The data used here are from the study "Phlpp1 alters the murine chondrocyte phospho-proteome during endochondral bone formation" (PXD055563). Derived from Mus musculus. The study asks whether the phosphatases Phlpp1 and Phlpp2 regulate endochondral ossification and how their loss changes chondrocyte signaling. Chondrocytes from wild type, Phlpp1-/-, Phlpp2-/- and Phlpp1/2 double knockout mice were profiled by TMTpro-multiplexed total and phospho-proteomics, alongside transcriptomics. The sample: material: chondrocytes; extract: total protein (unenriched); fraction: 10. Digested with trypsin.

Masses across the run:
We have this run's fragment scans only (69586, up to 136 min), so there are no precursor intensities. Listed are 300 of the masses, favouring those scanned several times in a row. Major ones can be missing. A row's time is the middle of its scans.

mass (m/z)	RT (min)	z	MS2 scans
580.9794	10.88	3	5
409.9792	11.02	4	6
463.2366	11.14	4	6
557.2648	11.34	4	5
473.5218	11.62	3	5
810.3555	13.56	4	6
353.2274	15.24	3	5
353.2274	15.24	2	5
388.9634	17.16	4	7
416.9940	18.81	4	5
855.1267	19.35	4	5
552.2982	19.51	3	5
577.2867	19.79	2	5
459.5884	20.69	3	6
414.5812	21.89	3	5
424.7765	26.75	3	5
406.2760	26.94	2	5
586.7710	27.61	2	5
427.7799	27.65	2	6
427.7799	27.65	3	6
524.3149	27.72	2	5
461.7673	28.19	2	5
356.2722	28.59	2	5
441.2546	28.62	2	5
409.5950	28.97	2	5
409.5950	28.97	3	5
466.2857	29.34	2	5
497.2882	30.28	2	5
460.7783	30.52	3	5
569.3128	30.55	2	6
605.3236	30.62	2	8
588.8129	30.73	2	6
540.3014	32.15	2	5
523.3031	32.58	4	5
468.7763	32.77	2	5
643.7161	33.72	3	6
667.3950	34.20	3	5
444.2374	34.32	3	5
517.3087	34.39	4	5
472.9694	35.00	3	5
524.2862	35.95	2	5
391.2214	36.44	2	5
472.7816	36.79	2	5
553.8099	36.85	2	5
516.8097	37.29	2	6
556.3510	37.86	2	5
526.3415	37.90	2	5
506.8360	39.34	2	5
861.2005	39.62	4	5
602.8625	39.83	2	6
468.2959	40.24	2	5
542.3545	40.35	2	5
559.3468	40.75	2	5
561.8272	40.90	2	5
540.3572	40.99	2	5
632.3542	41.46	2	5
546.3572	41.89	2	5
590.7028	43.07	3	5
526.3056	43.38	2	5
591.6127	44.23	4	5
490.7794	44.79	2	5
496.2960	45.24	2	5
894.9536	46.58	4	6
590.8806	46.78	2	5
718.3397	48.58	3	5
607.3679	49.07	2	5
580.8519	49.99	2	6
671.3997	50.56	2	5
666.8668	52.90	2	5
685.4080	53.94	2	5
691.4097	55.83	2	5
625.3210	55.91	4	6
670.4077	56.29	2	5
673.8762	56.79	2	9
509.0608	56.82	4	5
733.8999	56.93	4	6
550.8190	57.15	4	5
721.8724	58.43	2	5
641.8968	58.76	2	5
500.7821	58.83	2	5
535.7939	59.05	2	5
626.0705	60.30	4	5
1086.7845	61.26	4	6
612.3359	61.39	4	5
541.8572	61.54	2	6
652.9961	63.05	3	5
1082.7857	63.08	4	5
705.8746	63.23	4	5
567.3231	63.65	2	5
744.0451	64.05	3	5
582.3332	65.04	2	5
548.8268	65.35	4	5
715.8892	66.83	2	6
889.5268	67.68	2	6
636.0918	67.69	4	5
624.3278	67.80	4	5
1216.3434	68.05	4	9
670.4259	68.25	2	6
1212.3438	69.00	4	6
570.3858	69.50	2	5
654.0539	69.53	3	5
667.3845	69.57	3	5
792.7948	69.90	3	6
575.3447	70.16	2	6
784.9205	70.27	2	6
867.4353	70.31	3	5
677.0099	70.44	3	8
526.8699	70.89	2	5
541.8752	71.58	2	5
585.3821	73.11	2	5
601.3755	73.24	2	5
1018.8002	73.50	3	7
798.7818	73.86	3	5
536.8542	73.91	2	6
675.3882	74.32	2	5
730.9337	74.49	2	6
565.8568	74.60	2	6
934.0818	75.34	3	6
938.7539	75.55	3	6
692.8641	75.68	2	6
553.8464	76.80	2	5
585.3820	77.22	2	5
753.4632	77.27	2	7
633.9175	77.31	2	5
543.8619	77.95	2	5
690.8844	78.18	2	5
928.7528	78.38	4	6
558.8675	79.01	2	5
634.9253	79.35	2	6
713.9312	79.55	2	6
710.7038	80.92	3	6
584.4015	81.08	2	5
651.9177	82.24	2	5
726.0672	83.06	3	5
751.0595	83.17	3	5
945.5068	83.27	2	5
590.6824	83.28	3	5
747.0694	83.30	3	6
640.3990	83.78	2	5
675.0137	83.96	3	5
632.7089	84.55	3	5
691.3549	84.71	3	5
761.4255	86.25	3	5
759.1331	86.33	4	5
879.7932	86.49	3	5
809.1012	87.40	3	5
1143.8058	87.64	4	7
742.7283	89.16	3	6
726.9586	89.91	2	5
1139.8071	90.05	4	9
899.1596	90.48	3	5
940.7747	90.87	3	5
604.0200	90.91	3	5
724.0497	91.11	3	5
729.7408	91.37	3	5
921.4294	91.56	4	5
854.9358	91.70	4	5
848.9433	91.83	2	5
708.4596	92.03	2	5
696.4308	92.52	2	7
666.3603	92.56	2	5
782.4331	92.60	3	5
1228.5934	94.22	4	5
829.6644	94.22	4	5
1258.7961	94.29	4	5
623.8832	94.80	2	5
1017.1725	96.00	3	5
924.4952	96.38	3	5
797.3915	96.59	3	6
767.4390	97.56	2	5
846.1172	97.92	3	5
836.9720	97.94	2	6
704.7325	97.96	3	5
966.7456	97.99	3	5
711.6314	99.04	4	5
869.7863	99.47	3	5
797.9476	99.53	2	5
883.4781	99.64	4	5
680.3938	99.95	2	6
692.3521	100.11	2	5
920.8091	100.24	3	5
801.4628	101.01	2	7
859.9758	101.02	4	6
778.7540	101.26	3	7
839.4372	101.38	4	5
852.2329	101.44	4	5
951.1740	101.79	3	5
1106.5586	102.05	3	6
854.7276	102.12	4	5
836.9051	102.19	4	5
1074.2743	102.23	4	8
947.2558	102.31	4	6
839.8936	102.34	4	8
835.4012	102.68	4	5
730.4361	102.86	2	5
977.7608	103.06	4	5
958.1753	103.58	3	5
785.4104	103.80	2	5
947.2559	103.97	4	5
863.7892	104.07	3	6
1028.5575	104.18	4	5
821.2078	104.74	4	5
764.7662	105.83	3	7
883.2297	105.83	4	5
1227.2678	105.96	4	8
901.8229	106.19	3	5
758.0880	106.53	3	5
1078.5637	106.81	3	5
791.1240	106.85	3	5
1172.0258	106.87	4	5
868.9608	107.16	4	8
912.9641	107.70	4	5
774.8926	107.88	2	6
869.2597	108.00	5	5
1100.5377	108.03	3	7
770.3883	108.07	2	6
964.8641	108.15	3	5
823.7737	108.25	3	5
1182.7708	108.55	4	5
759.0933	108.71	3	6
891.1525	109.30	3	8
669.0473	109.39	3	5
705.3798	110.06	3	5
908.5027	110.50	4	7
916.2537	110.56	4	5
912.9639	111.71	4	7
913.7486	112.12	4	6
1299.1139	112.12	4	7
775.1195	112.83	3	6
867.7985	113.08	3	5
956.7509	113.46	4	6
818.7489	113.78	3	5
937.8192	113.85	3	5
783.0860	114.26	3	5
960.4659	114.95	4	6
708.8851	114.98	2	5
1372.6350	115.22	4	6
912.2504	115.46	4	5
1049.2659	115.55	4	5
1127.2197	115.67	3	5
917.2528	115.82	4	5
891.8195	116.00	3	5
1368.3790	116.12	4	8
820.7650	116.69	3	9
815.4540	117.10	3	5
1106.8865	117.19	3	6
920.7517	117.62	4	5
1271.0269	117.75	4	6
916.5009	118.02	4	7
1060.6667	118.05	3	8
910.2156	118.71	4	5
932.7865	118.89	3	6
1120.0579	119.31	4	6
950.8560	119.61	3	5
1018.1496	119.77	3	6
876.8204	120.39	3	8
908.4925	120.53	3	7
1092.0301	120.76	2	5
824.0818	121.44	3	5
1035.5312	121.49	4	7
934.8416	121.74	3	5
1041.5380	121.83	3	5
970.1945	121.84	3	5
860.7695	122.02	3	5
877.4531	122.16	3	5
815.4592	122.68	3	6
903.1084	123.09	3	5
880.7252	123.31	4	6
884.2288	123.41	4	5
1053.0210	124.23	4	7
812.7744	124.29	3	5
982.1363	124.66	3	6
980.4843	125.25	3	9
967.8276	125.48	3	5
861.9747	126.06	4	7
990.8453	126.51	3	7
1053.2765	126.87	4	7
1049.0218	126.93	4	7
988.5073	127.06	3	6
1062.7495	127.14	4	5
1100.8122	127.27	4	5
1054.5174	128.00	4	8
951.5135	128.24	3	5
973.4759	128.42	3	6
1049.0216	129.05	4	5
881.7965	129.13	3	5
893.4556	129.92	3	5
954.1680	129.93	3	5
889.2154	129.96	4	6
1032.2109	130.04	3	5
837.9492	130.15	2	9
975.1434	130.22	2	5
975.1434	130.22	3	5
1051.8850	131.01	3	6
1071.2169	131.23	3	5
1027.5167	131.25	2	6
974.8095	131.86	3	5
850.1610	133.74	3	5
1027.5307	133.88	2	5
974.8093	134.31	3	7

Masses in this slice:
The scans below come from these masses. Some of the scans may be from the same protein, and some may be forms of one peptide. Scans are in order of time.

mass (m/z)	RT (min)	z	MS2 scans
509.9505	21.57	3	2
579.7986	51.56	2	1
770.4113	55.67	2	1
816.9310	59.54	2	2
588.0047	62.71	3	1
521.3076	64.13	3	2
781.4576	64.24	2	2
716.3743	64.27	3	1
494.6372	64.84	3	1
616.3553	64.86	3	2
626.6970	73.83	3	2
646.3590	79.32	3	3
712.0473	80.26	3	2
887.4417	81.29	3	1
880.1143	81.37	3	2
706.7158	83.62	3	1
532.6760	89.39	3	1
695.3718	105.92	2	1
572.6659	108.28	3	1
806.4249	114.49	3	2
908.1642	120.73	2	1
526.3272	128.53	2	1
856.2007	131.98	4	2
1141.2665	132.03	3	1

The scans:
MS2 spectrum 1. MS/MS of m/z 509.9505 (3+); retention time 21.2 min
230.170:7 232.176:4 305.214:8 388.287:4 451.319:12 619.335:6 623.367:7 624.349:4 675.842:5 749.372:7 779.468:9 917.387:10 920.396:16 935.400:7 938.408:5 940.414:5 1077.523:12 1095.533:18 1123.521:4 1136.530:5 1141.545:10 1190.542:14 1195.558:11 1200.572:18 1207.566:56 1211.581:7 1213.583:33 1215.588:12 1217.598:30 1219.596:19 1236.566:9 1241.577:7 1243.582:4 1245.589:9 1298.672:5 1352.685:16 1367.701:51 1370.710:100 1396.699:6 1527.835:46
Assignment: (tmtpro)-GSQGDRGDK(tmtpro), 90%
Annotated peaks:
230.170 7 n/a
232.176 4 n/a
305.214 8 cleaved tag
388.287 4 n/a
451.319 12 y1
619.335 6 n/a
623.367 7 y3
624.349 4 n/a
675.842 5 n/a
749.372 7 b5
779.468 9 y4
917.387 10 n/a
920.396 16 n/a
935.400 7 n/a
938.408 5 n/a
940.414 5 n/a
1077.523 12 b8
1095.533 18 n/a
1123.521 4 n/a
1136.530 5 n/a
1141.545 10 n/a
1190.542 14 n/a
1195.558 11 n/a
1200.572 18 n/a
1207.566 56 n/a
1211.581 7 n/a
1213.583 33 n/a
1215.588 12 n/a
1217.598 30 n/a
1219.596 19 n/a
1236.566 9 n/a
1241.577 7 n/a
1243.582 4 n/a
1245.589 9 n/a
1298.672 5 n/a
1352.685 16 n/a
1367.701 51 n/a
1370.710 100 n/a
1396.699 6 n/a
1527.835 46 prec

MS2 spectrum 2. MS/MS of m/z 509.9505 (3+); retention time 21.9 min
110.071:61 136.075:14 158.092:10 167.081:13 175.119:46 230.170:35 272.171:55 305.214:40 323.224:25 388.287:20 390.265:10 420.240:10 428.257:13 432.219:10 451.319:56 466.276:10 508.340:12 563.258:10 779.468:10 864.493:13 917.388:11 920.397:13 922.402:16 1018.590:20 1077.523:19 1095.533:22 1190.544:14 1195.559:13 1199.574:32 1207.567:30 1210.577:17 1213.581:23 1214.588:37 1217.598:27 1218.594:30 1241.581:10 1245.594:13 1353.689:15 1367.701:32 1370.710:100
Same precursor as scan 1. The peaks in common include scan 1's b8, y1 and y4.
Assignment: (tmtpro)-GSQGDRGDK(tmtpro), 90%
Annotated peaks:
110.071 61 n/a
136.075 14 n/a
158.092 10 n/a
167.081 13 n/a
175.119 46 n/a
230.170 35 n/a
272.171 55 n/a
305.214 40 cleaved tag
323.224 25 n/a
388.287 20 n/a
390.265 10 n/a
420.240 10 n/a
428.257 13 n/a
432.219 10 n/a
451.319 56 y1
466.276 10 n/a
508.340 12 n/a
563.258 10 n/a
779.468 10 y4
864.493 13 n/a
917.388 11 n/a
920.397 13 n/a
922.402 16 n/a
1018.590 20 n/a
1077.523 19 b8
1095.533 22 n/a
1190.544 14 n/a
1195.559 13 n/a
1199.574 32 n/a
1207.567 30 n/a
1210.577 17 n/a
1213.581 23 n/a
1214.588 37 n/a
1217.598 27 n/a
1218.594 30 n/a
1241.581 10 n/a
1245.594 13 n/a
1353.689 15 n/a
1367.701 32 n/a
1370.710 100 n/a

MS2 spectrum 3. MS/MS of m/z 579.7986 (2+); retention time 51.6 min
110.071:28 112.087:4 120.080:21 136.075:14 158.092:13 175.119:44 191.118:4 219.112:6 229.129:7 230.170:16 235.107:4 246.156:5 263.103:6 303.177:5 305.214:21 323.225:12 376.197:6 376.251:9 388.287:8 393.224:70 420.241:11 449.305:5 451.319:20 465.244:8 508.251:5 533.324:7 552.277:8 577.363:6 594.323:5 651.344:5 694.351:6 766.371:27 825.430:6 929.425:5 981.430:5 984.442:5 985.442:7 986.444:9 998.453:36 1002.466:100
Assignment: (tmtpro)-C(cam)SVDFAR, 99%
Annotated peaks:
110.071 28 n/a
112.087 4 imm. R-NH3
120.080 21 imm. F
136.075 14 n/a
158.092 13 y1-NH3
175.119 44 y1
191.118 4 n/a
219.112 6 n/a
229.129 7 y2-NH3
230.170 16 n/a
235.107 4 n/a
246.156 5 y2
263.103 6 n/a
303.177 5 n/a
305.214 21 cleaved tag
323.225 12 n/a
376.197 6 y3-NH3
376.251 9 n/a
388.287 8 n/a
393.224 70 y3
420.241 11 n/a
449.305 5 n/a
451.319 20 n/a
465.244 8 b1
508.251 5 y4
533.324 7 n/a
552.277 8 b2
577.363 6 n/a
594.323 5 n/a
651.344 5 b3
694.351 6 y6
766.371 27 b4
825.430 6 n/a
929.425 5 n/a
981.430 5 n/a
984.442 5 n/a
985.442 7 n/a
986.444 9 n/a
998.453 36 n/a
1002.466 100 n/a

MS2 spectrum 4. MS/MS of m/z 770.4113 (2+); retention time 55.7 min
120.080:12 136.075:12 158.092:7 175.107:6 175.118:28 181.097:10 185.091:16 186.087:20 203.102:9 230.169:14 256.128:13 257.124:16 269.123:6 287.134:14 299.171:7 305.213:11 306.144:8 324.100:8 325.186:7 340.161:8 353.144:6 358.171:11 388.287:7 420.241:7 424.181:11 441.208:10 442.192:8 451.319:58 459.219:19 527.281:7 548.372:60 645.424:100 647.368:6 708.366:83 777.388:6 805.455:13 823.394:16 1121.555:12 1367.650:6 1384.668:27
Assignment: TTANAIYC(cam)PPK(tmtpro), 99%
Annotated peaks:
120.080 12 n/a
136.075 12 imm. Y
158.092 7 internal-AN-CO
175.107 6 a2
175.118 28 n/a
181.097 10 n/a
185.091 16 b2-H2O
186.087 20 internal-AN
203.102 9 b2
230.169 14 n/a
256.128 13 b3-H2O
257.124 16 internal-ANA
269.123 6 internal-TAN-H2O
287.134 14 internal-TAN
299.171 7 internal-NAI
305.213 11 cleaved tag
306.144 8 n/a
324.100 8 internal-YC(cam)
325.186 7 n/a
340.161 8 n/a
353.144 6 n/a
358.171 11 internal-TANA
388.287 7 n/a
420.241 7 n/a
424.181 11 n/a
441.208 10 b5-H2O
442.192 8 b5-NH3
451.319 58 y1
459.219 19 b5
527.281 7 n/a
548.372 60 y2
645.424 100 y3
647.368 6 n/a
708.366 83 n/a
777.388 6 n/a
805.455 13 y4
823.394 16 n/a
1121.555 12 n/a
1367.650 6 n/a
1384.668 27 n/a

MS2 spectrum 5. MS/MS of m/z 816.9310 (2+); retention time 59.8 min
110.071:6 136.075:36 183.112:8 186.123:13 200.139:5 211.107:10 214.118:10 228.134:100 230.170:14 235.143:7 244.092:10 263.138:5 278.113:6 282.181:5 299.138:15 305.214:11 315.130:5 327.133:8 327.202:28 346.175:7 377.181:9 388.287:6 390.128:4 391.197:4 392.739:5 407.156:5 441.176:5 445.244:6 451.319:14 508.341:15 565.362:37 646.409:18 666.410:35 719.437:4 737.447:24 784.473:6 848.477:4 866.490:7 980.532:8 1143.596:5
Assignment: INVYYNEATGGK(tmtpro), 99%
Annotated peaks:
110.071 6 n/a
136.075 36 imm. Y
183.112 8 n/a
186.123 13 internal-NV-CO
200.139 5 a2
211.107 10 b2-NH3
214.118 10 internal-NV
228.134 100 b2
230.170 14 n/a
235.143 7 internal-VY-CO
244.092 10 internal-NE
263.138 5 internal-VY
278.113 6 internal-YN
282.181 5 n/a
299.138 15 internal-YY-CO
305.214 11 cleaved tag
315.130 5 internal-NEA
327.133 8 internal-YY
327.202 28 b3
346.175 7 n/a
377.181 9 internal-NVY
388.287 6 n/a
390.128 4 n/a
391.197 4 n/a
392.739 5 n/a
407.156 5 internal-YNE
441.176 5 internal-YYN
445.244 6 n/a
451.319 14 y1
508.341 15 y2
565.362 37 y3
646.409 18 n/a
666.410 35 y4
719.437 4 y5-H2O
737.447 24 y5
784.473 6 n/a
848.477 4 y6-H2O
866.490 7 y6
980.532 8 y7
1143.596 5 y8

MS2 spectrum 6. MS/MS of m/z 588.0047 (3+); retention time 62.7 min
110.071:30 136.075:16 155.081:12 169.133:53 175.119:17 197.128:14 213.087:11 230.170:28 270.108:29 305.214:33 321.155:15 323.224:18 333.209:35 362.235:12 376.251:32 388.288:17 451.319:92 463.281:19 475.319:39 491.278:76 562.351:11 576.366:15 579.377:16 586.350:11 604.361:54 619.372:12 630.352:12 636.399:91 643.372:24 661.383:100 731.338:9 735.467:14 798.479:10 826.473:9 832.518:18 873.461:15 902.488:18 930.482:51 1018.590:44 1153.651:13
Assignment: (tmtpro)-GELGPN(deam)GPVGQK(tmtpro), 95%
Annotated peaks:
110.071 30 n/a
136.075 16 n/a
155.081 12 internal-GP
169.133 53 internal-PV-CO
175.119 17 n/a
197.128 14 internal-PV
213.087 11 internal-PN(deam)
230.170 28 n/a
270.108 29 internal-GPN(deam)
305.214 33 cleaved tag
321.155 15 n/a
323.224 18 n/a
333.209 35 n/a
362.235 12 b1
376.251 32 n/a
388.288 17 n/a
451.319 92 y1
463.281 19 a2
475.319 39 n/a
491.278 76 b2
562.351 11 y2-NH3
576.366 15 a3
579.377 16 y2
586.350 11 b3-H2O
604.361 54 b3
619.372 12 y3-NH3
630.352 12 n/a
636.399 91 y3
643.372 24 b4-H2O
661.383 100 b4
731.338 9 n/a
735.467 14 y4
798.479 10 n/a
826.473 9 n/a
832.518 18 y5
873.461 15 b6
902.488 18 a7
930.482 51 b7
1018.590 44 n/a
1153.651 13 n/a

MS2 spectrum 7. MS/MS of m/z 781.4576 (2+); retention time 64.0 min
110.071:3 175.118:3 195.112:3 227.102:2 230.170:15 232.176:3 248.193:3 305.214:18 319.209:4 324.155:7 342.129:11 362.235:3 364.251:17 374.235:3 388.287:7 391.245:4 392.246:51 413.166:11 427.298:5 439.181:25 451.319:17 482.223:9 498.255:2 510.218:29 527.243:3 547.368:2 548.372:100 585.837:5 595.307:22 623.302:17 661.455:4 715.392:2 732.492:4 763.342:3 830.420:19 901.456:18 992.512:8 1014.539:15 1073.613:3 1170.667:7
Assignment: (tmtpro)-SPPEDAIPK(tmtpro), 99%
Annotated peaks:
110.071 3 n/a
175.118 3 n/a
195.112 3 internal-PP
227.102 2 internal-PE
230.170 15 n/a
232.176 3 n/a
248.193 3 n/a
305.214 18 cleaved tag
319.209 4 n/a
324.155 7 internal-PPE
342.129 11 internal-PED
362.235 3 n/a
364.251 17 a1
374.235 3 n/a
388.287 7 n/a
391.245 4 n/a
392.246 51 b1
413.166 11 internal-PEDA
427.298 5 n/a
439.181 25 internal-PPED
451.319 17 y1
482.223 9 n/a
498.255 2 n/a
510.218 29 internal-PPEDA
527.243 3 n/a
547.368 2 n/a
548.372 100 y2
585.837 5 y8 2+
595.307 22 n/a
623.302 17 internal-PPEDAI
661.455 4 y3
715.392 2 b4
732.492 4 y4
763.342 3 n/a
830.420 19 b5
901.456 18 b6
992.512 8 n/a
1014.539 15 b7
1073.613 3 y7
1170.667 7 y8

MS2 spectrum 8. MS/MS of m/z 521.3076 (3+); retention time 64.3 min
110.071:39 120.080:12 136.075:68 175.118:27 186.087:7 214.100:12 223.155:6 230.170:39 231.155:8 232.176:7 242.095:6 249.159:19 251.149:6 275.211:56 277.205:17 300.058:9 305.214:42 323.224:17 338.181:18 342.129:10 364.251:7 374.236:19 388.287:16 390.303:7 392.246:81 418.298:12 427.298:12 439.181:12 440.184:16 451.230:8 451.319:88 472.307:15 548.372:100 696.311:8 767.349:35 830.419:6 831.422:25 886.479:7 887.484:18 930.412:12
The same neutral mass as scan 7, in a different charge state and at about the same time. Shared peaks include scan 7's b1, b5, y1 and y2.
Assignment: (tmtpro)-SPPEDAIPK(tmtpro), 99%
Annotated peaks:
110.071 39 n/a
120.080 12 n/a
136.075 68 n/a
175.118 27 n/a
186.087 7 n/a
214.100 12 n/a
223.155 6 n/a
230.170 39 n/a
231.155 8 n/a
232.176 7 n/a
242.095 6 n/a
249.159 19 n/a
251.149 6 n/a
275.211 56 n/a
277.205 17 n/a
300.058 9 n/a
305.214 42 cleaved tag
323.224 17 n/a
338.181 18 n/a
342.129 10 internal-PED
364.251 7 a1
374.236 19 n/a
388.287 16 n/a
390.303 7 n/a
392.246 81 b1
418.298 12 n/a
427.298 12 n/a
439.181 12 internal-PPED
440.184 16 n/a
451.230 8 n/a
451.319 88 y1
472.307 15 n/a
548.372 100 y2
696.311 8 n/a
767.349 35 n/a
830.419 6 b5
831.422 25 n/a
886.479 7 n/a
887.484 18 n/a
930.412 12 n/a

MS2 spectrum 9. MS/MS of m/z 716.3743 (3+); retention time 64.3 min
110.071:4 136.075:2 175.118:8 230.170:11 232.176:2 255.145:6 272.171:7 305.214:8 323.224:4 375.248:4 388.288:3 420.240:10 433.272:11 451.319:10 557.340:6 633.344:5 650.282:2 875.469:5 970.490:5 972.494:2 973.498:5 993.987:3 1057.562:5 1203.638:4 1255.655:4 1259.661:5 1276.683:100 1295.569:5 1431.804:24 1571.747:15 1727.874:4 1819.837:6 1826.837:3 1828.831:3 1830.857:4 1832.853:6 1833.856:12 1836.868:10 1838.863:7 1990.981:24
Assignment: no peptide assigned

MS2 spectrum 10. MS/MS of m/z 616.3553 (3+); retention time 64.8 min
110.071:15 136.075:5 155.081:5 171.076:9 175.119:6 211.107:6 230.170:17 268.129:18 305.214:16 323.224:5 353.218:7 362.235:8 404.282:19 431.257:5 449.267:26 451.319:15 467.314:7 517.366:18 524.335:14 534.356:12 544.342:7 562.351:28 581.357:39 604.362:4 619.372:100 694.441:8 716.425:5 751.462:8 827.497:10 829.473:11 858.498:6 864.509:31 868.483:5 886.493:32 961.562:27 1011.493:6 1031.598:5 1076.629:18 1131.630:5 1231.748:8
Assignment: unidentified

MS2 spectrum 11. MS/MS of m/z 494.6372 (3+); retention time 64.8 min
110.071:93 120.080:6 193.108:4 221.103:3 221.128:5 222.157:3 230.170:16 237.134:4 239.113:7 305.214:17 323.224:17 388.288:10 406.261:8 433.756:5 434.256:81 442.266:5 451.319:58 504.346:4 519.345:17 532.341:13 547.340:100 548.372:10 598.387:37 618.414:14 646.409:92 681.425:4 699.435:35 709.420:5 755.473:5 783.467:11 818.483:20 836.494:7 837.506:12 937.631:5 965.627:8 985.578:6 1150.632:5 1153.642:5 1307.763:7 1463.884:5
Assignment: (tmtpro)-EIVHTFK(tmtpro), 99%
Annotated peaks:
110.071 93 imm. H
120.080 6 imm. F
193.108 4 n/a
221.103 3 internal-HT-H2O
221.128 5 n/a
222.157 3 n/a
230.170 16 n/a
237.134 4 internal-VH
239.113 7 internal-HT
305.214 17 cleaved tag
323.224 17 n/a
388.288 10 n/a
406.261 8 a1
433.756 5 b5-H2O 2+
434.256 81 b1
442.266 5 n/a
451.319 58 y1
504.346 4 n/a
519.345 17 a2
532.341 13 n/a
547.340 100 b2
548.372 10 n/a
598.387 37 y2
618.414 14 a3
646.409 92 b3
681.425 4 y3-H2O
699.435 35 y3
709.420 5 n/a
755.473 5 a4
783.467 11 b4
818.483 20 y4-H2O
836.494 7 y4
837.506 12 n/a
937.631 5 n/a
965.627 8 n/a
985.578 6 n/a
1150.632 5 n/a
1153.642 5 n/a
1307.763 7 n/a
1463.884 5 n/a

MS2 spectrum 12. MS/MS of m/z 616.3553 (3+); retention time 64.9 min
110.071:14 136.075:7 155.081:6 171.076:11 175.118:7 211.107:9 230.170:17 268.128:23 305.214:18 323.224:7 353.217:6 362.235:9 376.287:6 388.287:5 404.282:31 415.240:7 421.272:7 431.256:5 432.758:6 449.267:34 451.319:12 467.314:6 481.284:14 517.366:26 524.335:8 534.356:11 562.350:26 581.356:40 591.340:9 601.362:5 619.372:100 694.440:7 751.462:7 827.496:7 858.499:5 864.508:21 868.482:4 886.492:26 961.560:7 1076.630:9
Assignment: no confident match

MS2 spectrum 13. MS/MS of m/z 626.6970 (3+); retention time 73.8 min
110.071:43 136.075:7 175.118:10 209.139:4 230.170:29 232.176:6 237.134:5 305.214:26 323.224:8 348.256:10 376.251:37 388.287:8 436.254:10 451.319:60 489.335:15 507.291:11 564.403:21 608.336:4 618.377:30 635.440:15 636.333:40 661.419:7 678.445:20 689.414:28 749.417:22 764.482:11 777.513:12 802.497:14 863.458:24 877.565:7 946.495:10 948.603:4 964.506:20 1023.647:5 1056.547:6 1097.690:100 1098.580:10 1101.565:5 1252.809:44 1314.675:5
Assignment: (tmtpro)-MAELNTHVNIK(tmtpro), 99%
Annotated peaks:
110.071 43 imm. H
136.075 7 n/a
175.118 10 n/a
209.139 4 internal-HV-CO
230.170 29 n/a
232.176 6 n/a
237.134 5 internal-HV
305.214 26 cleaved tag
323.224 8 n/a
348.256 10 n/a
376.251 37 n/a
388.287 8 n/a
436.254 10 b1
451.319 60 y1
489.335 15 n/a
507.291 11 b2
564.403 21 y2
608.336 4 a3
618.377 30 n/a
635.440 15 n/a
636.333 40 b3
661.419 7 y3-NH3
678.445 20 y3
689.414 28 n/a
749.417 22 b4
764.482 11 n/a
777.513 12 y4
802.497 14 n/a
863.458 24 b5
877.565 7 n/a
946.495 10 b6-H2O
948.603 4 n/a
964.506 20 b6
1023.647 5 n/a
1056.547 6 n/a
1097.690 100 n/a
1098.580 10 n/a
1101.565 5 b7
1252.809 44 n/a
1314.675 5 b9

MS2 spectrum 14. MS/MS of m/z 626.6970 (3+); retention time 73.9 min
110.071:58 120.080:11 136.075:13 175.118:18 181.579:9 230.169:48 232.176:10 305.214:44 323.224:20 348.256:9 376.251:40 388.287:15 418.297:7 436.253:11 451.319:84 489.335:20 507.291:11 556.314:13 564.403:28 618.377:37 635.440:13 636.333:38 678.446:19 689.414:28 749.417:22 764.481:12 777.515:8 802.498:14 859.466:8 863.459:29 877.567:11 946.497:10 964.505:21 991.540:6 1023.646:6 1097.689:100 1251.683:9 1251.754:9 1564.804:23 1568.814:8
Same precursor as scan 13 and at about the same time. Recurring here: scan 13's b3, b4, b5, b6, y1, y2, y3 and y4.
Assignment: (tmtpro)-MAELNTHVNIK(tmtpro), 99%
Annotated peaks:
110.071 58 imm. H
120.080 11 n/a
136.075 13 n/a
175.118 18 n/a
181.579 9 n/a
230.169 48 n/a
232.176 10 n/a
305.214 44 cleaved tag
323.224 20 n/a
348.256 9 n/a
376.251 40 n/a
388.287 15 n/a
418.297 7 n/a
436.253 11 b1
451.319 84 y1
489.335 20 n/a
507.291 11 b2
556.314 13 n/a
564.403 28 y2
618.377 37 n/a
635.440 13 n/a
636.333 38 b3
678.446 19 y3
689.414 28 n/a
749.417 22 b4
764.481 12 n/a
777.515 8 y4
802.498 14 n/a
859.466 8 n/a
863.459 29 b5
877.567 11 n/a
946.497 10 b6-H2O
964.505 21 b6
991.540 6 n/a
1023.646 6 n/a
1097.689 100 n/a
1251.683 9 n/a
1251.754 9 n/a
1564.804 23 n/a
1568.814 8 n/a

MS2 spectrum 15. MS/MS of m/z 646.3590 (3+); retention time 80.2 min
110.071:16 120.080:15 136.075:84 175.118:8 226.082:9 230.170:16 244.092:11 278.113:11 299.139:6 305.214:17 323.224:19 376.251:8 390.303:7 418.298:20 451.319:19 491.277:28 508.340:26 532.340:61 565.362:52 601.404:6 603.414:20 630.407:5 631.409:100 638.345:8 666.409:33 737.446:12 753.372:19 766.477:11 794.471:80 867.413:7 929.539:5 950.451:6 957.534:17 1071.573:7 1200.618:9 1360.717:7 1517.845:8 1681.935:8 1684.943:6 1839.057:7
Compared with scan 5, the neutral mass is about 304.21 Da heavier. The peaks in common include scan 5's y1, y2, y3, y4 and y5. Shifted by that mass: scan 5's b2 to 532.340, b3 to 631.409.
Assignment: (tmtpro)-INVYYNEATGGK(tmtpro), 99%
Annotated peaks:
110.071 16 n/a
120.080 15 n/a
136.075 84 imm. Y
175.118 8 n/a
226.082 9 internal-NE-H2O
230.170 16 n/a
244.092 11 internal-NE
278.113 11 internal-YN
299.139 6 n/a
305.214 17 cleaved tag
323.224 19 n/a
376.251 8 n/a
390.303 7 a1
418.298 20 b1
451.319 19 y1
491.277 28 n/a
508.340 26 y2
532.340 61 b2
565.362 52 y3
601.404 6 n/a
603.414 20 a3
630.407 5 n/a
631.409 100 b3
638.345 8 n/a
666.409 33 y4
737.446 12 y5
753.372 19 n/a
766.477 11 a4
794.471 80 b4
867.413 7 n/a
929.539 5 a5
950.451 6 n/a
957.534 17 b5
1071.573 7 b6
1200.618 9 b7
1360.717 7 n/a
1517.845 8 n/a
1681.935 8 n/a
1684.943 6 n/a
1839.057 7 n/a

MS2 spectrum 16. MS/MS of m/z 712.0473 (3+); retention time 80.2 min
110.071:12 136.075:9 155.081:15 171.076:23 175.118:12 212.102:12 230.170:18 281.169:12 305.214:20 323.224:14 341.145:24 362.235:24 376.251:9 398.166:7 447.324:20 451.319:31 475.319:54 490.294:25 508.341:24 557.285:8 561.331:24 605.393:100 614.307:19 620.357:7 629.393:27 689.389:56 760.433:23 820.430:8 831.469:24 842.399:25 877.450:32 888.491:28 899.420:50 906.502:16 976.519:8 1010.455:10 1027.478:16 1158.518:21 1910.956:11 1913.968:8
Assignment: (tmtpro)-GIPGMAGPGGEPGM(ox)PGK(tmtpro), 98%
Annotated peaks:
110.071 12 n/a
136.075 9 n/a
155.081 15 internal-PG
171.076 23 n/a
175.118 12 n/a
212.102 12 internal-GPG
230.170 18 n/a
281.169 12 n/a
305.214 20 cleaved tag
323.224 14 n/a
341.145 24 internal-PGGE
362.235 24 b1
376.251 9 n/a
398.166 7 n/a
447.324 20 a2
451.319 31 y1
475.319 54 b2
490.294 25 n/a
508.341 24 y2
557.285 8 n/a
561.331 24 n/a
605.393 100 y3
614.307 19 n/a
620.357 7 n/a
629.393 27 b4
689.389 56 n/a
760.433 23 b5
820.430 8 n/a
831.469 24 b6
842.399 25 n/a
877.450 32 n/a
888.491 28 b7
899.420 50 n/a
906.502 16 y6
976.519 8 n/a
1010.455 10 n/a
1027.478 16 n/a
1158.518 21 n/a
1910.956 11 n/a
1913.968 8 n/a

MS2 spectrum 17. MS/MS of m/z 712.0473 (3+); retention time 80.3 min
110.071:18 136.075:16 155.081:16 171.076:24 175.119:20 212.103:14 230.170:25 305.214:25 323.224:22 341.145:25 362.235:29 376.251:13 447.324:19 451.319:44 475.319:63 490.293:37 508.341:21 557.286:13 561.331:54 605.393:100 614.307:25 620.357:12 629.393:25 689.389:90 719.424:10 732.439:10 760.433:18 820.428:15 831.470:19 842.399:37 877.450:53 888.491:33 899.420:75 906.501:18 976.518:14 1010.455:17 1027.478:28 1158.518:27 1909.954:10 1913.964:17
The same precursor as scan 16 and at about the same time. Recurring here: that scan's b4, b5, b6, b7, y1, y2, y3 and y6.
Assignment: (tmtpro)-GIPGMAGPGGEPGM(ox)PGK(tmtpro), 99%
Annotated peaks:
110.071 18 n/a
136.075 16 n/a
155.081 16 n/a
171.076 24 n/a
175.119 20 n/a
212.103 14 internal-GPG
230.170 25 n/a
305.214 25 cleaved tag
323.224 22 n/a
341.145 25 internal-PGGE
362.235 29 b1
376.251 13 n/a
447.324 19 a2
451.319 44 y1
475.319 63 b2
490.293 37 n/a
508.341 21 y2
557.286 13 n/a
561.331 54 n/a
605.393 100 y3
614.307 25 n/a
620.357 12 n/a
629.393 25 b4
689.389 90 n/a
719.424 10 n/a
732.439 10 a5
760.433 18 b5
820.428 15 n/a
831.470 19 b6
842.399 37 n/a
877.450 53 n/a
888.491 33 b7
899.420 75 n/a
906.501 18 y6
976.518 14 n/a
1010.455 17 n/a
1027.478 28 n/a
1158.518 27 n/a
1909.954 10 n/a
1913.964 17 n/a

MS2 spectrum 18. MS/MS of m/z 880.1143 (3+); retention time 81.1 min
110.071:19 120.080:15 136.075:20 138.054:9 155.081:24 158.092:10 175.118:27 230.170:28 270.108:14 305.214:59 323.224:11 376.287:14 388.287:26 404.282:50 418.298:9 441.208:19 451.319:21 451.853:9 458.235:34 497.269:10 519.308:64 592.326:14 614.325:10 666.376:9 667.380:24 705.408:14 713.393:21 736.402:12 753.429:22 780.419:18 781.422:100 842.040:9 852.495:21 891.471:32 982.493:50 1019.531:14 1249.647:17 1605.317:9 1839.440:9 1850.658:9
Assignment: (tmtpro)-TGELGEAGPSGEPGIPGDVGVPGER, 90%
Annotated peaks:
110.071 19 n/a
120.080 15 n/a
136.075 20 n/a
138.054 9 n/a
155.081 24 n/a
158.092 10 y1-NH3
175.118 27 y1
230.170 28 n/a
270.108 14 internal-PGD
305.214 59 cleaved tag
323.224 11 n/a
376.287 14 n/a
388.287 26 n/a
404.282 50 n/a
418.298 9 n/a
441.208 19 y4-NH3
451.319 21 n/a
451.853 9 n/a
458.235 34 y4
497.269 10 n/a
519.308 64 n/a
592.326 14 b3
614.325 10 y6
666.376 9 n/a
667.380 24 n/a
705.408 14 b4
713.393 21 y7
736.402 12 n/a
753.429 22 n/a
780.419 18 n/a
781.422 100 n/a
842.040 9 n/a
852.495 21 n/a
891.471 32 b6
982.493 50 y10
1019.531 14 b8
1249.647 17 y13
1605.317 9 n/a
1839.440 9 n/a
1850.658 9 n/a

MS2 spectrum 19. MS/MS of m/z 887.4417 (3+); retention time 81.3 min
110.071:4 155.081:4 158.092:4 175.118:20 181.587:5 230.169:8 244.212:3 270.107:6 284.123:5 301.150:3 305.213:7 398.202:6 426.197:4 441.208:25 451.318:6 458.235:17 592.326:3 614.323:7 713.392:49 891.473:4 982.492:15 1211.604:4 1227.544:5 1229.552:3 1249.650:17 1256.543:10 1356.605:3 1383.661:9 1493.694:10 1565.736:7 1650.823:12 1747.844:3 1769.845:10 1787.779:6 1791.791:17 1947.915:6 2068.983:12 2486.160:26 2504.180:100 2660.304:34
Assignment: (tmtpro)-TGELGEAGPSGEPGIPGDVGVPGER plus a sodium ion in place of a proton (+21.982 Da), site not determined, 40%
Annotated peaks:
110.071 4 n/a
155.081 4 internal-GP
158.092 4 y1-NH3
175.118 20 y1
181.587 5 n/a
230.169 8 n/a
244.212 3 n/a
270.107 6 internal-PGD
284.123 5 internal-PGE
301.150 3 n/a
305.213 7 cleaved tag
398.202 6 n/a
426.197 4 internal-PGDVG
441.208 25 y4-NH3
451.318 6 n/a
458.235 17 y4
592.326 3 b3
614.323 7 y6
713.392 49 y7
891.473 4 b6
982.492 15 y10
1211.604 4 n/a
1227.544 5 n/a
1229.552 3 n/a
1249.650 17 y13
1256.543 10 n/a
1356.605 3 n/a
1383.661 9 n/a
1493.694 10 n/a
1565.736 7 b14
1650.823 12 n/a
1747.844 3 n/a
1769.845 10 y19
1787.779 6 n/a
1791.791 17 n/a
1947.915 6 b18
2068.983 12 y22
2486.160 26 n/a
2504.180 100 n/a
2660.304 34 prec

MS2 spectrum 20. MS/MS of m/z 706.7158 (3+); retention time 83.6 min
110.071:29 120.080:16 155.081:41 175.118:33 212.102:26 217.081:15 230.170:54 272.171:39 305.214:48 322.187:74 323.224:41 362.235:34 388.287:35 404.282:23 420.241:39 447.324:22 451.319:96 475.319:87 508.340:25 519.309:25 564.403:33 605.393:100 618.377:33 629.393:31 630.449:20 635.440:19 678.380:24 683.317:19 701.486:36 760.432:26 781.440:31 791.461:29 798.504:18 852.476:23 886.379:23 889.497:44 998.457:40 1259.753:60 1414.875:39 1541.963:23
Relative to scan 16, the neutral mass is about 15.99 Da lighter. The peaks in common include scan 16's b1, b2, b4, b5, y1, y2 and y3.
Assignment: (tmtpro)-GIPGMAGPGGEPGMPGK(tmtpro), 90%
Annotated peaks:
110.071 29 n/a
120.080 16 n/a
155.081 41 n/a
175.118 33 n/a
212.102 26 internal-GPG
217.081 15 n/a
230.170 54 n/a
272.171 39 n/a
305.214 48 cleaved tag
322.187 74 n/a
323.224 41 n/a
362.235 34 b1
388.287 35 n/a
404.282 23 n/a
420.241 39 n/a
447.324 22 a2
451.319 96 y1
475.319 87 b2
508.340 25 y2
519.309 25 n/a
564.403 33 n/a
605.393 100 y3
618.377 33 n/a
629.393 31 b4
630.449 20 n/a
635.440 19 n/a
678.380 24 n/a
683.317 19 n/a
701.486 36 n/a
760.432 26 b5
781.440 31 n/a
791.461 29 n/a
798.504 18 n/a
852.476 23 n/a
886.379 23 n/a
889.497 44 n/a
998.457 40 n/a
1259.753 60 n/a
1414.875 39 n/a
1541.963 23 n/a

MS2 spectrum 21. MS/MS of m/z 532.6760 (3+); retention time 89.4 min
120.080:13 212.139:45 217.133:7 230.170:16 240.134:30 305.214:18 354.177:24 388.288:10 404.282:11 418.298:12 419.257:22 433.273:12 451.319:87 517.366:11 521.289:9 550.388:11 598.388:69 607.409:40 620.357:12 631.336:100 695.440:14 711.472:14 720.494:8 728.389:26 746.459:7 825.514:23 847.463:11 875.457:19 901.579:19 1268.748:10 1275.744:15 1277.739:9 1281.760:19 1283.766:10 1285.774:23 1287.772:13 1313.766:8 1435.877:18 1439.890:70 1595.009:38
Assignment: (tmtpro)-VLIRDPFK(tmtpro), 99%
Annotated peaks:
120.080 13 imm. F
212.139 45 n/a
217.133 7 n/a
230.170 16 n/a
240.134 30 n/a
305.214 18 cleaved tag
354.177 24 n/a
388.288 10 n/a
404.282 11 b1
418.298 12 n/a
419.257 22 n/a
433.273 12 n/a
451.319 87 y1
517.366 11 b2
521.289 9 n/a
550.388 11 n/a
598.388 69 y2
607.409 40 n/a
620.357 12 n/a
631.336 100 n/a
695.440 14 y3
711.472 14 n/a
720.494 8 n/a
728.389 26 n/a
746.459 7 n/a
825.514 23 n/a
847.463 11 n/a
875.457 19 n/a
901.579 19 b5
1268.748 10 n/a
1275.744 15 n/a
1277.739 9 n/a
1281.760 19 n/a
1283.766 10 n/a
1285.774 23 n/a
1287.772 13 n/a
1313.766 8 n/a
1435.877 18 n/a
1439.890 70 n/a
1595.009 38 n/a
Probable second peptide in the scan: (tmtpro)-GGPDPFLGVK(tmtpro) (3+), giving b2 419.257, y2 550.388, y3 607.409, b4 631.336, y4 720.494, b5 728.389, b6 875.457

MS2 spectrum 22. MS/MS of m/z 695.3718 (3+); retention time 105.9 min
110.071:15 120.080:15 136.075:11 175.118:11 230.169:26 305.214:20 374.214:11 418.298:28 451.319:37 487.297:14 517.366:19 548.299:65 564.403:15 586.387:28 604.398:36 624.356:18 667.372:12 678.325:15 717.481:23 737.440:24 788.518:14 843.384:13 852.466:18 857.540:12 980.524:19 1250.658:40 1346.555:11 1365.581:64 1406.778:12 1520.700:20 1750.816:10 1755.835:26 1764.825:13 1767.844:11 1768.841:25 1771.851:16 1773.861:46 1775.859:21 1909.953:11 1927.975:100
Assignment: no reliable match

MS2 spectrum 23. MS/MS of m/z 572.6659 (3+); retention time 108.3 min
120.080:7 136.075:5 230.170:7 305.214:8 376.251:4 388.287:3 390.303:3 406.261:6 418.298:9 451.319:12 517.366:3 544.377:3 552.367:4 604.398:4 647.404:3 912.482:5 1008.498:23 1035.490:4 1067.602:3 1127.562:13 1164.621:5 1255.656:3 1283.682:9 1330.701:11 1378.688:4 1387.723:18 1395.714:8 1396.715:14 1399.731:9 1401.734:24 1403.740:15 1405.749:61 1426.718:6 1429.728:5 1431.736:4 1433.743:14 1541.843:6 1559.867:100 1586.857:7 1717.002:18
Assignment: (tmtpro)-LVSLYFDTK(tmtpro) with a sodium ion in place of a proton (+21.982 Da) (unlocalised), 40%
Annotated peaks:
120.080 7 imm. F
136.075 5 imm. Y
230.170 7 n/a
305.214 8 cleaved tag
376.251 4 n/a
388.287 3 n/a
390.303 3 a1
406.261 6 n/a
418.298 9 b1
451.319 12 y1
517.366 3 b2
544.377 3 n/a
552.367 4 y2
604.398 4 b3
647.404 3 n/a
912.482 5 n/a
1008.498 23 n/a
1035.490 4 n/a
1067.602 3 n/a
1127.562 13 n/a
1164.621 5 b7
1255.656 3 n/a
1283.682 9 n/a
1330.701 11 n/a
1378.688 4 n/a
1387.723 18 n/a
1395.714 8 n/a
1396.715 14 n/a
1399.731 9 n/a
1401.734 24 n/a
1403.740 15 n/a
1405.749 61 n/a
1426.718 6 n/a
1429.728 5 n/a
1431.736 4 n/a
1433.743 14 n/a
1541.843 6 n/a
1559.867 100 n/a
1586.857 7 n/a
1717.002 18 n/a

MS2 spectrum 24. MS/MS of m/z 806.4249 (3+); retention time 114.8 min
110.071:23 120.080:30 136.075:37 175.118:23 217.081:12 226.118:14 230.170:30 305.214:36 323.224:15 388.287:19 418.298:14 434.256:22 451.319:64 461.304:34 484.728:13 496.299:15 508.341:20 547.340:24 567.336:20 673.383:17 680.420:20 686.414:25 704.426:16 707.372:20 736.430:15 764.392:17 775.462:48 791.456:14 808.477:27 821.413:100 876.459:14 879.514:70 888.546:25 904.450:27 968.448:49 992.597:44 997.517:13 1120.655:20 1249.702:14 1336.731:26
Assignment: (tmtpro)-ELC(cam)GGM(ox)ISEQIAQLAAHLR, 99%
Annotated peaks:
110.071 23 imm. H
120.080 30 n/a
136.075 37 n/a
175.118 23 y1
217.081 12 internal-SE
226.118 14 n/a
230.170 30 n/a
305.214 36 cleaved tag
323.224 15 n/a
388.287 19 n/a
418.298 14 n/a
434.256 22 b1
451.319 64 n/a
461.304 34 n/a
484.728 13 n/a
496.299 15 y4
508.341 20 n/a
547.340 24 b2
567.336 20 y5
673.383 17 n/a
680.420 20 y6
686.414 25 n/a
704.426 16 n/a
707.372 20 b3
736.430 15 n/a
764.392 17 b4
775.462 48 n/a
791.456 14 y7-NH3
808.477 27 y7
821.413 100 b5
876.459 14 n/a
879.514 70 y8
888.546 25 n/a
904.450 27 b6-CH4SO
968.448 49 b6
992.597 44 y9
997.517 13 n/a
1120.655 20 y10
1249.702 14 y11
1336.731 26 y12

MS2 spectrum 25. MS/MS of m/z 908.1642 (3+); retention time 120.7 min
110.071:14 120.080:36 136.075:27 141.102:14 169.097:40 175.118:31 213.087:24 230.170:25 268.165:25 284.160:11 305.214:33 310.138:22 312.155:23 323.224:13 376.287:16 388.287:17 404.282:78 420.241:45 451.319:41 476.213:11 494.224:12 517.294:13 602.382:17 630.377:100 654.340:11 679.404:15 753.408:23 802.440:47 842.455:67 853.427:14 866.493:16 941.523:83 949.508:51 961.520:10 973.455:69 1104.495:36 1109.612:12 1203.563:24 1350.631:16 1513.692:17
Assignment: (tmtpro)-VPWDFPPDTTLLDLQNNK(tmtpro) selected as M+1, 85%
Annotated peaks:
110.071 14 n/a
120.080 36 imm. F
136.075 27 n/a
141.102 14 n/a
169.097 40 n/a
175.118 31 n/a
213.087 24 n/a
230.170 25 n/a
268.165 25 n/a
284.160 11 n/a
305.214 33 cleaved tag
310.138 22 internal-PPD
312.155 23 n/a
323.224 13 n/a
376.287 16 a1
388.287 17 n/a
404.282 78 b1
420.241 45 n/a
451.319 41 y1
476.213 11 n/a
494.224 12 n/a
517.294 13 n/a
602.382 17 n/a
630.377 100 n/a
654.340 11 n/a
679.404 15 y3
753.408 23 n/a
802.440 47 b4
842.455 67 n/a
853.427 14 n/a
866.493 16 n/a
941.523 83 n/a
949.508 51 b5
961.520 10 n/a
973.455 69 n/a
1104.495 36 n/a
1109.612 12 n/a
1203.563 24 n/a
1350.631 16 n/a
1513.692 17 n/a

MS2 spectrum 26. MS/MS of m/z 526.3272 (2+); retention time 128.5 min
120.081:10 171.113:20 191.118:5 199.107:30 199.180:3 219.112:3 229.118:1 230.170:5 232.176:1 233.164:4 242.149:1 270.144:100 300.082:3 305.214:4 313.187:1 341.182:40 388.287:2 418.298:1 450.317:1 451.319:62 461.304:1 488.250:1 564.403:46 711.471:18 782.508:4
Assignment: not identified

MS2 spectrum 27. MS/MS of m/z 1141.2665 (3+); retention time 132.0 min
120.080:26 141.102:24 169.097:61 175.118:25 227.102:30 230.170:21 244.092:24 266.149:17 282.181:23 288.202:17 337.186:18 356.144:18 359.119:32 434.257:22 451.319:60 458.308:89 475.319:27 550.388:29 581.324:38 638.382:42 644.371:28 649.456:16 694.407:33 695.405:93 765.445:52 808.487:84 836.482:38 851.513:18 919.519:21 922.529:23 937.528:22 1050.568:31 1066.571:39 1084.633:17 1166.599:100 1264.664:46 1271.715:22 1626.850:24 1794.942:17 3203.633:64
Assignment: (tmtpro)-EFLAATEPEPAPAPAPEEWLDILGN(deam)GLLR, 90%
Annotated peaks:
120.080 26 imm. F
141.102 24 n/a
169.097 61 n/a
175.118 25 y1
227.102 30 n/a
230.170 21 n/a
244.092 24 n/a
266.149 17 internal-PAP
282.181 23 n/a
288.202 17 y2
337.186 18 internal-PAPA
356.144 18 internal-EPE
359.119 32 n/a
434.257 22 b1
451.319 60 n/a
458.308 89 y4
475.319 27 n/a
550.388 29 n/a
581.324 38 b2
638.382 42 n/a
644.371 28 n/a
649.456 16 n/a
694.407 33 b3
695.405 93 n/a
765.445 52 b4
808.487 84 a5
836.482 38 b5
851.513 18 n/a
919.519 21 b6-H2O
922.529 23 n/a
937.528 22 b6
1050.568 31 n/a
1066.571 39 b7
1084.633 17 y10
1166.599 100 n/a
1264.664 46 n/a
1271.715 22 n/a
1626.850 24 n/a
1794.942 17 n/a
3203.633 64 n/a

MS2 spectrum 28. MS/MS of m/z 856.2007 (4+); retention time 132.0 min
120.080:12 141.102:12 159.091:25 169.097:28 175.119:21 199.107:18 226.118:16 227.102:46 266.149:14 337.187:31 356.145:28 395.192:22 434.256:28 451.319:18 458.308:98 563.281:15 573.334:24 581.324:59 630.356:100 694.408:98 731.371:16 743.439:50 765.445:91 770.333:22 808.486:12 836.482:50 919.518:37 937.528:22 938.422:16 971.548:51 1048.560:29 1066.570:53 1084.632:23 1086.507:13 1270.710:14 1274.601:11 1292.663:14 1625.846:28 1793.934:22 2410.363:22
Same neutral mass as scan 27, in a different charge state and at about the same time. Shared peaks include that scan's b3, b4, b5, b6, b7, y1, y4 and y10.
Assignment: (tmtpro)-EFLAATEPEPAPAPAPEEWLDILGN(deam)GLLR, 99%
Annotated peaks:
120.080 12 imm. F
141.102 12 internal-PA-CO
159.091 25 imm. W
169.097 28 internal-PA
175.119 21 y1
199.107 18 internal-EP-CO
226.118 16 n/a
227.102 46 internal-EP
266.149 14 internal-PAP
337.187 31 internal-PAPA
356.145 28 internal-EPE
395.192 22 internal-PEPA
434.256 28 b1
451.319 18 n/a
458.308 98 y4
563.281 15 internal-PEPAPA
573.334 24 y5
581.324 59 b2
630.356 100 y6
694.408 98 b3
731.371 16 n/a
743.439 50 y7
765.445 91 b4
770.333 22 internal-PEEWLD
808.486 12 a5
836.482 50 b5
919.518 37 b6-H2O
937.528 22 b6
938.422 16 n/a
971.548 51 y9
1048.560 29 b7-H2O
1066.570 53 b7
1084.632 23 y10
1086.507 13 n/a
1270.710 14 y11
1274.601 11 n/a
1292.663 14 b9
1625.846 28 y14
1793.934 22 y16
2410.363 22 n/a

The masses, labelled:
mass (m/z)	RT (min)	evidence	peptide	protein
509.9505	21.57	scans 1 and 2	(tmtpro)-GSQGDRGDK(tmtpro)	Col9a3
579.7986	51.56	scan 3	(tmtpro)-C(cam)SVDFAR	Lta4h
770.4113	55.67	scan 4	TTANAIYC(cam)PPK(tmtpro)	Psmd11
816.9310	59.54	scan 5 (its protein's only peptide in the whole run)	INVYYNEATGGK(tmtpro)	Tubb4b (rests on one peptide)
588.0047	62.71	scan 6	(tmtpro)-GELGPN(deam)GPVGQK(tmtpro)	Col9a3
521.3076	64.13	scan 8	(tmtpro)-SPPEDAIPK(tmtpro)	Rcc1
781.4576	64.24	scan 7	(tmtpro)-SPPEDAIPK(tmtpro)	Rcc1
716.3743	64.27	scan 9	not assigned	-
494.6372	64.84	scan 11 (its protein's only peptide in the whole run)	(tmtpro)-EIVHTFK(tmtpro)	Wdr36 (rests on one peptide)
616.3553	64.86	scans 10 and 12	not assigned	-
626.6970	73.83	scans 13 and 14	(tmtpro)-MAELNTHVNIK(tmtpro)	Spats2l
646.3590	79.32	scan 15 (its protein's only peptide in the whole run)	(tmtpro)-INVYYNEATGGK(tmtpro)	Tubb4b (rests on one peptide)
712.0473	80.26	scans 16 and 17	(tmtpro)-GIPGMAGPGGEPGM(ox)PGK(tmtpro)	Col9a3
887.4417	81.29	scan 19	(tmtpro)-TGELGEAGPSGEPGIPGDVGVPGER + a sodium ion in place of a proton (+21.982 Da) (site open) (only a guess)	Col9a3, if the peptide is right
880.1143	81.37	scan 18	(tmtpro)-TGELGEAGPSGEPGIPGDVGVPGER	Col9a3
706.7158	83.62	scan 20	(tmtpro)-GIPGMAGPGGEPGMPGK(tmtpro)	Col9a3
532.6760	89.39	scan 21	(tmtpro)-VLIRDPFK(tmtpro)	As3mt
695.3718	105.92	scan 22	not assigned	-
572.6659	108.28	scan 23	(tmtpro)-LVSLYFDTK(tmtpro) with a sodium ion in place of a proton (+21.982 Da) (unlocalised) (only a guess)	Psmd11, if the peptide is right
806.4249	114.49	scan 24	(tmtpro)-ELC(cam)GGM(ox)ISEQIAQLAAHLR	Col9a3
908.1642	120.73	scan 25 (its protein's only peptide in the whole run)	(tmtpro)-VPWDFPPDTTLLDLQNNK(tmtpro) selected as M+1	Dcn (rests on one peptide)
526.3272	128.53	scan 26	not assigned	-
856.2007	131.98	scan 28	(tmtpro)-EFLAATEPEPAPAPAPEEWLDILGN(deam)GLLR	Fkbp8
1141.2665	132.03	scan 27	(tmtpro)-EFLAATEPEPAPAPAPEEWLDILGN(deam)GLLR	Fkbp8

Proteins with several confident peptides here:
- Scans 1, 2, 6, 16, 17, 18, 20 and 24: 5 peptides of Collagen, type IX, alpha 3 (Col9a3, A2ACT7). These scans cover residues 285-301, 350-374, 450-461, 523-541 and 592-600 of its 680 residues. Scan 19 may belong here too.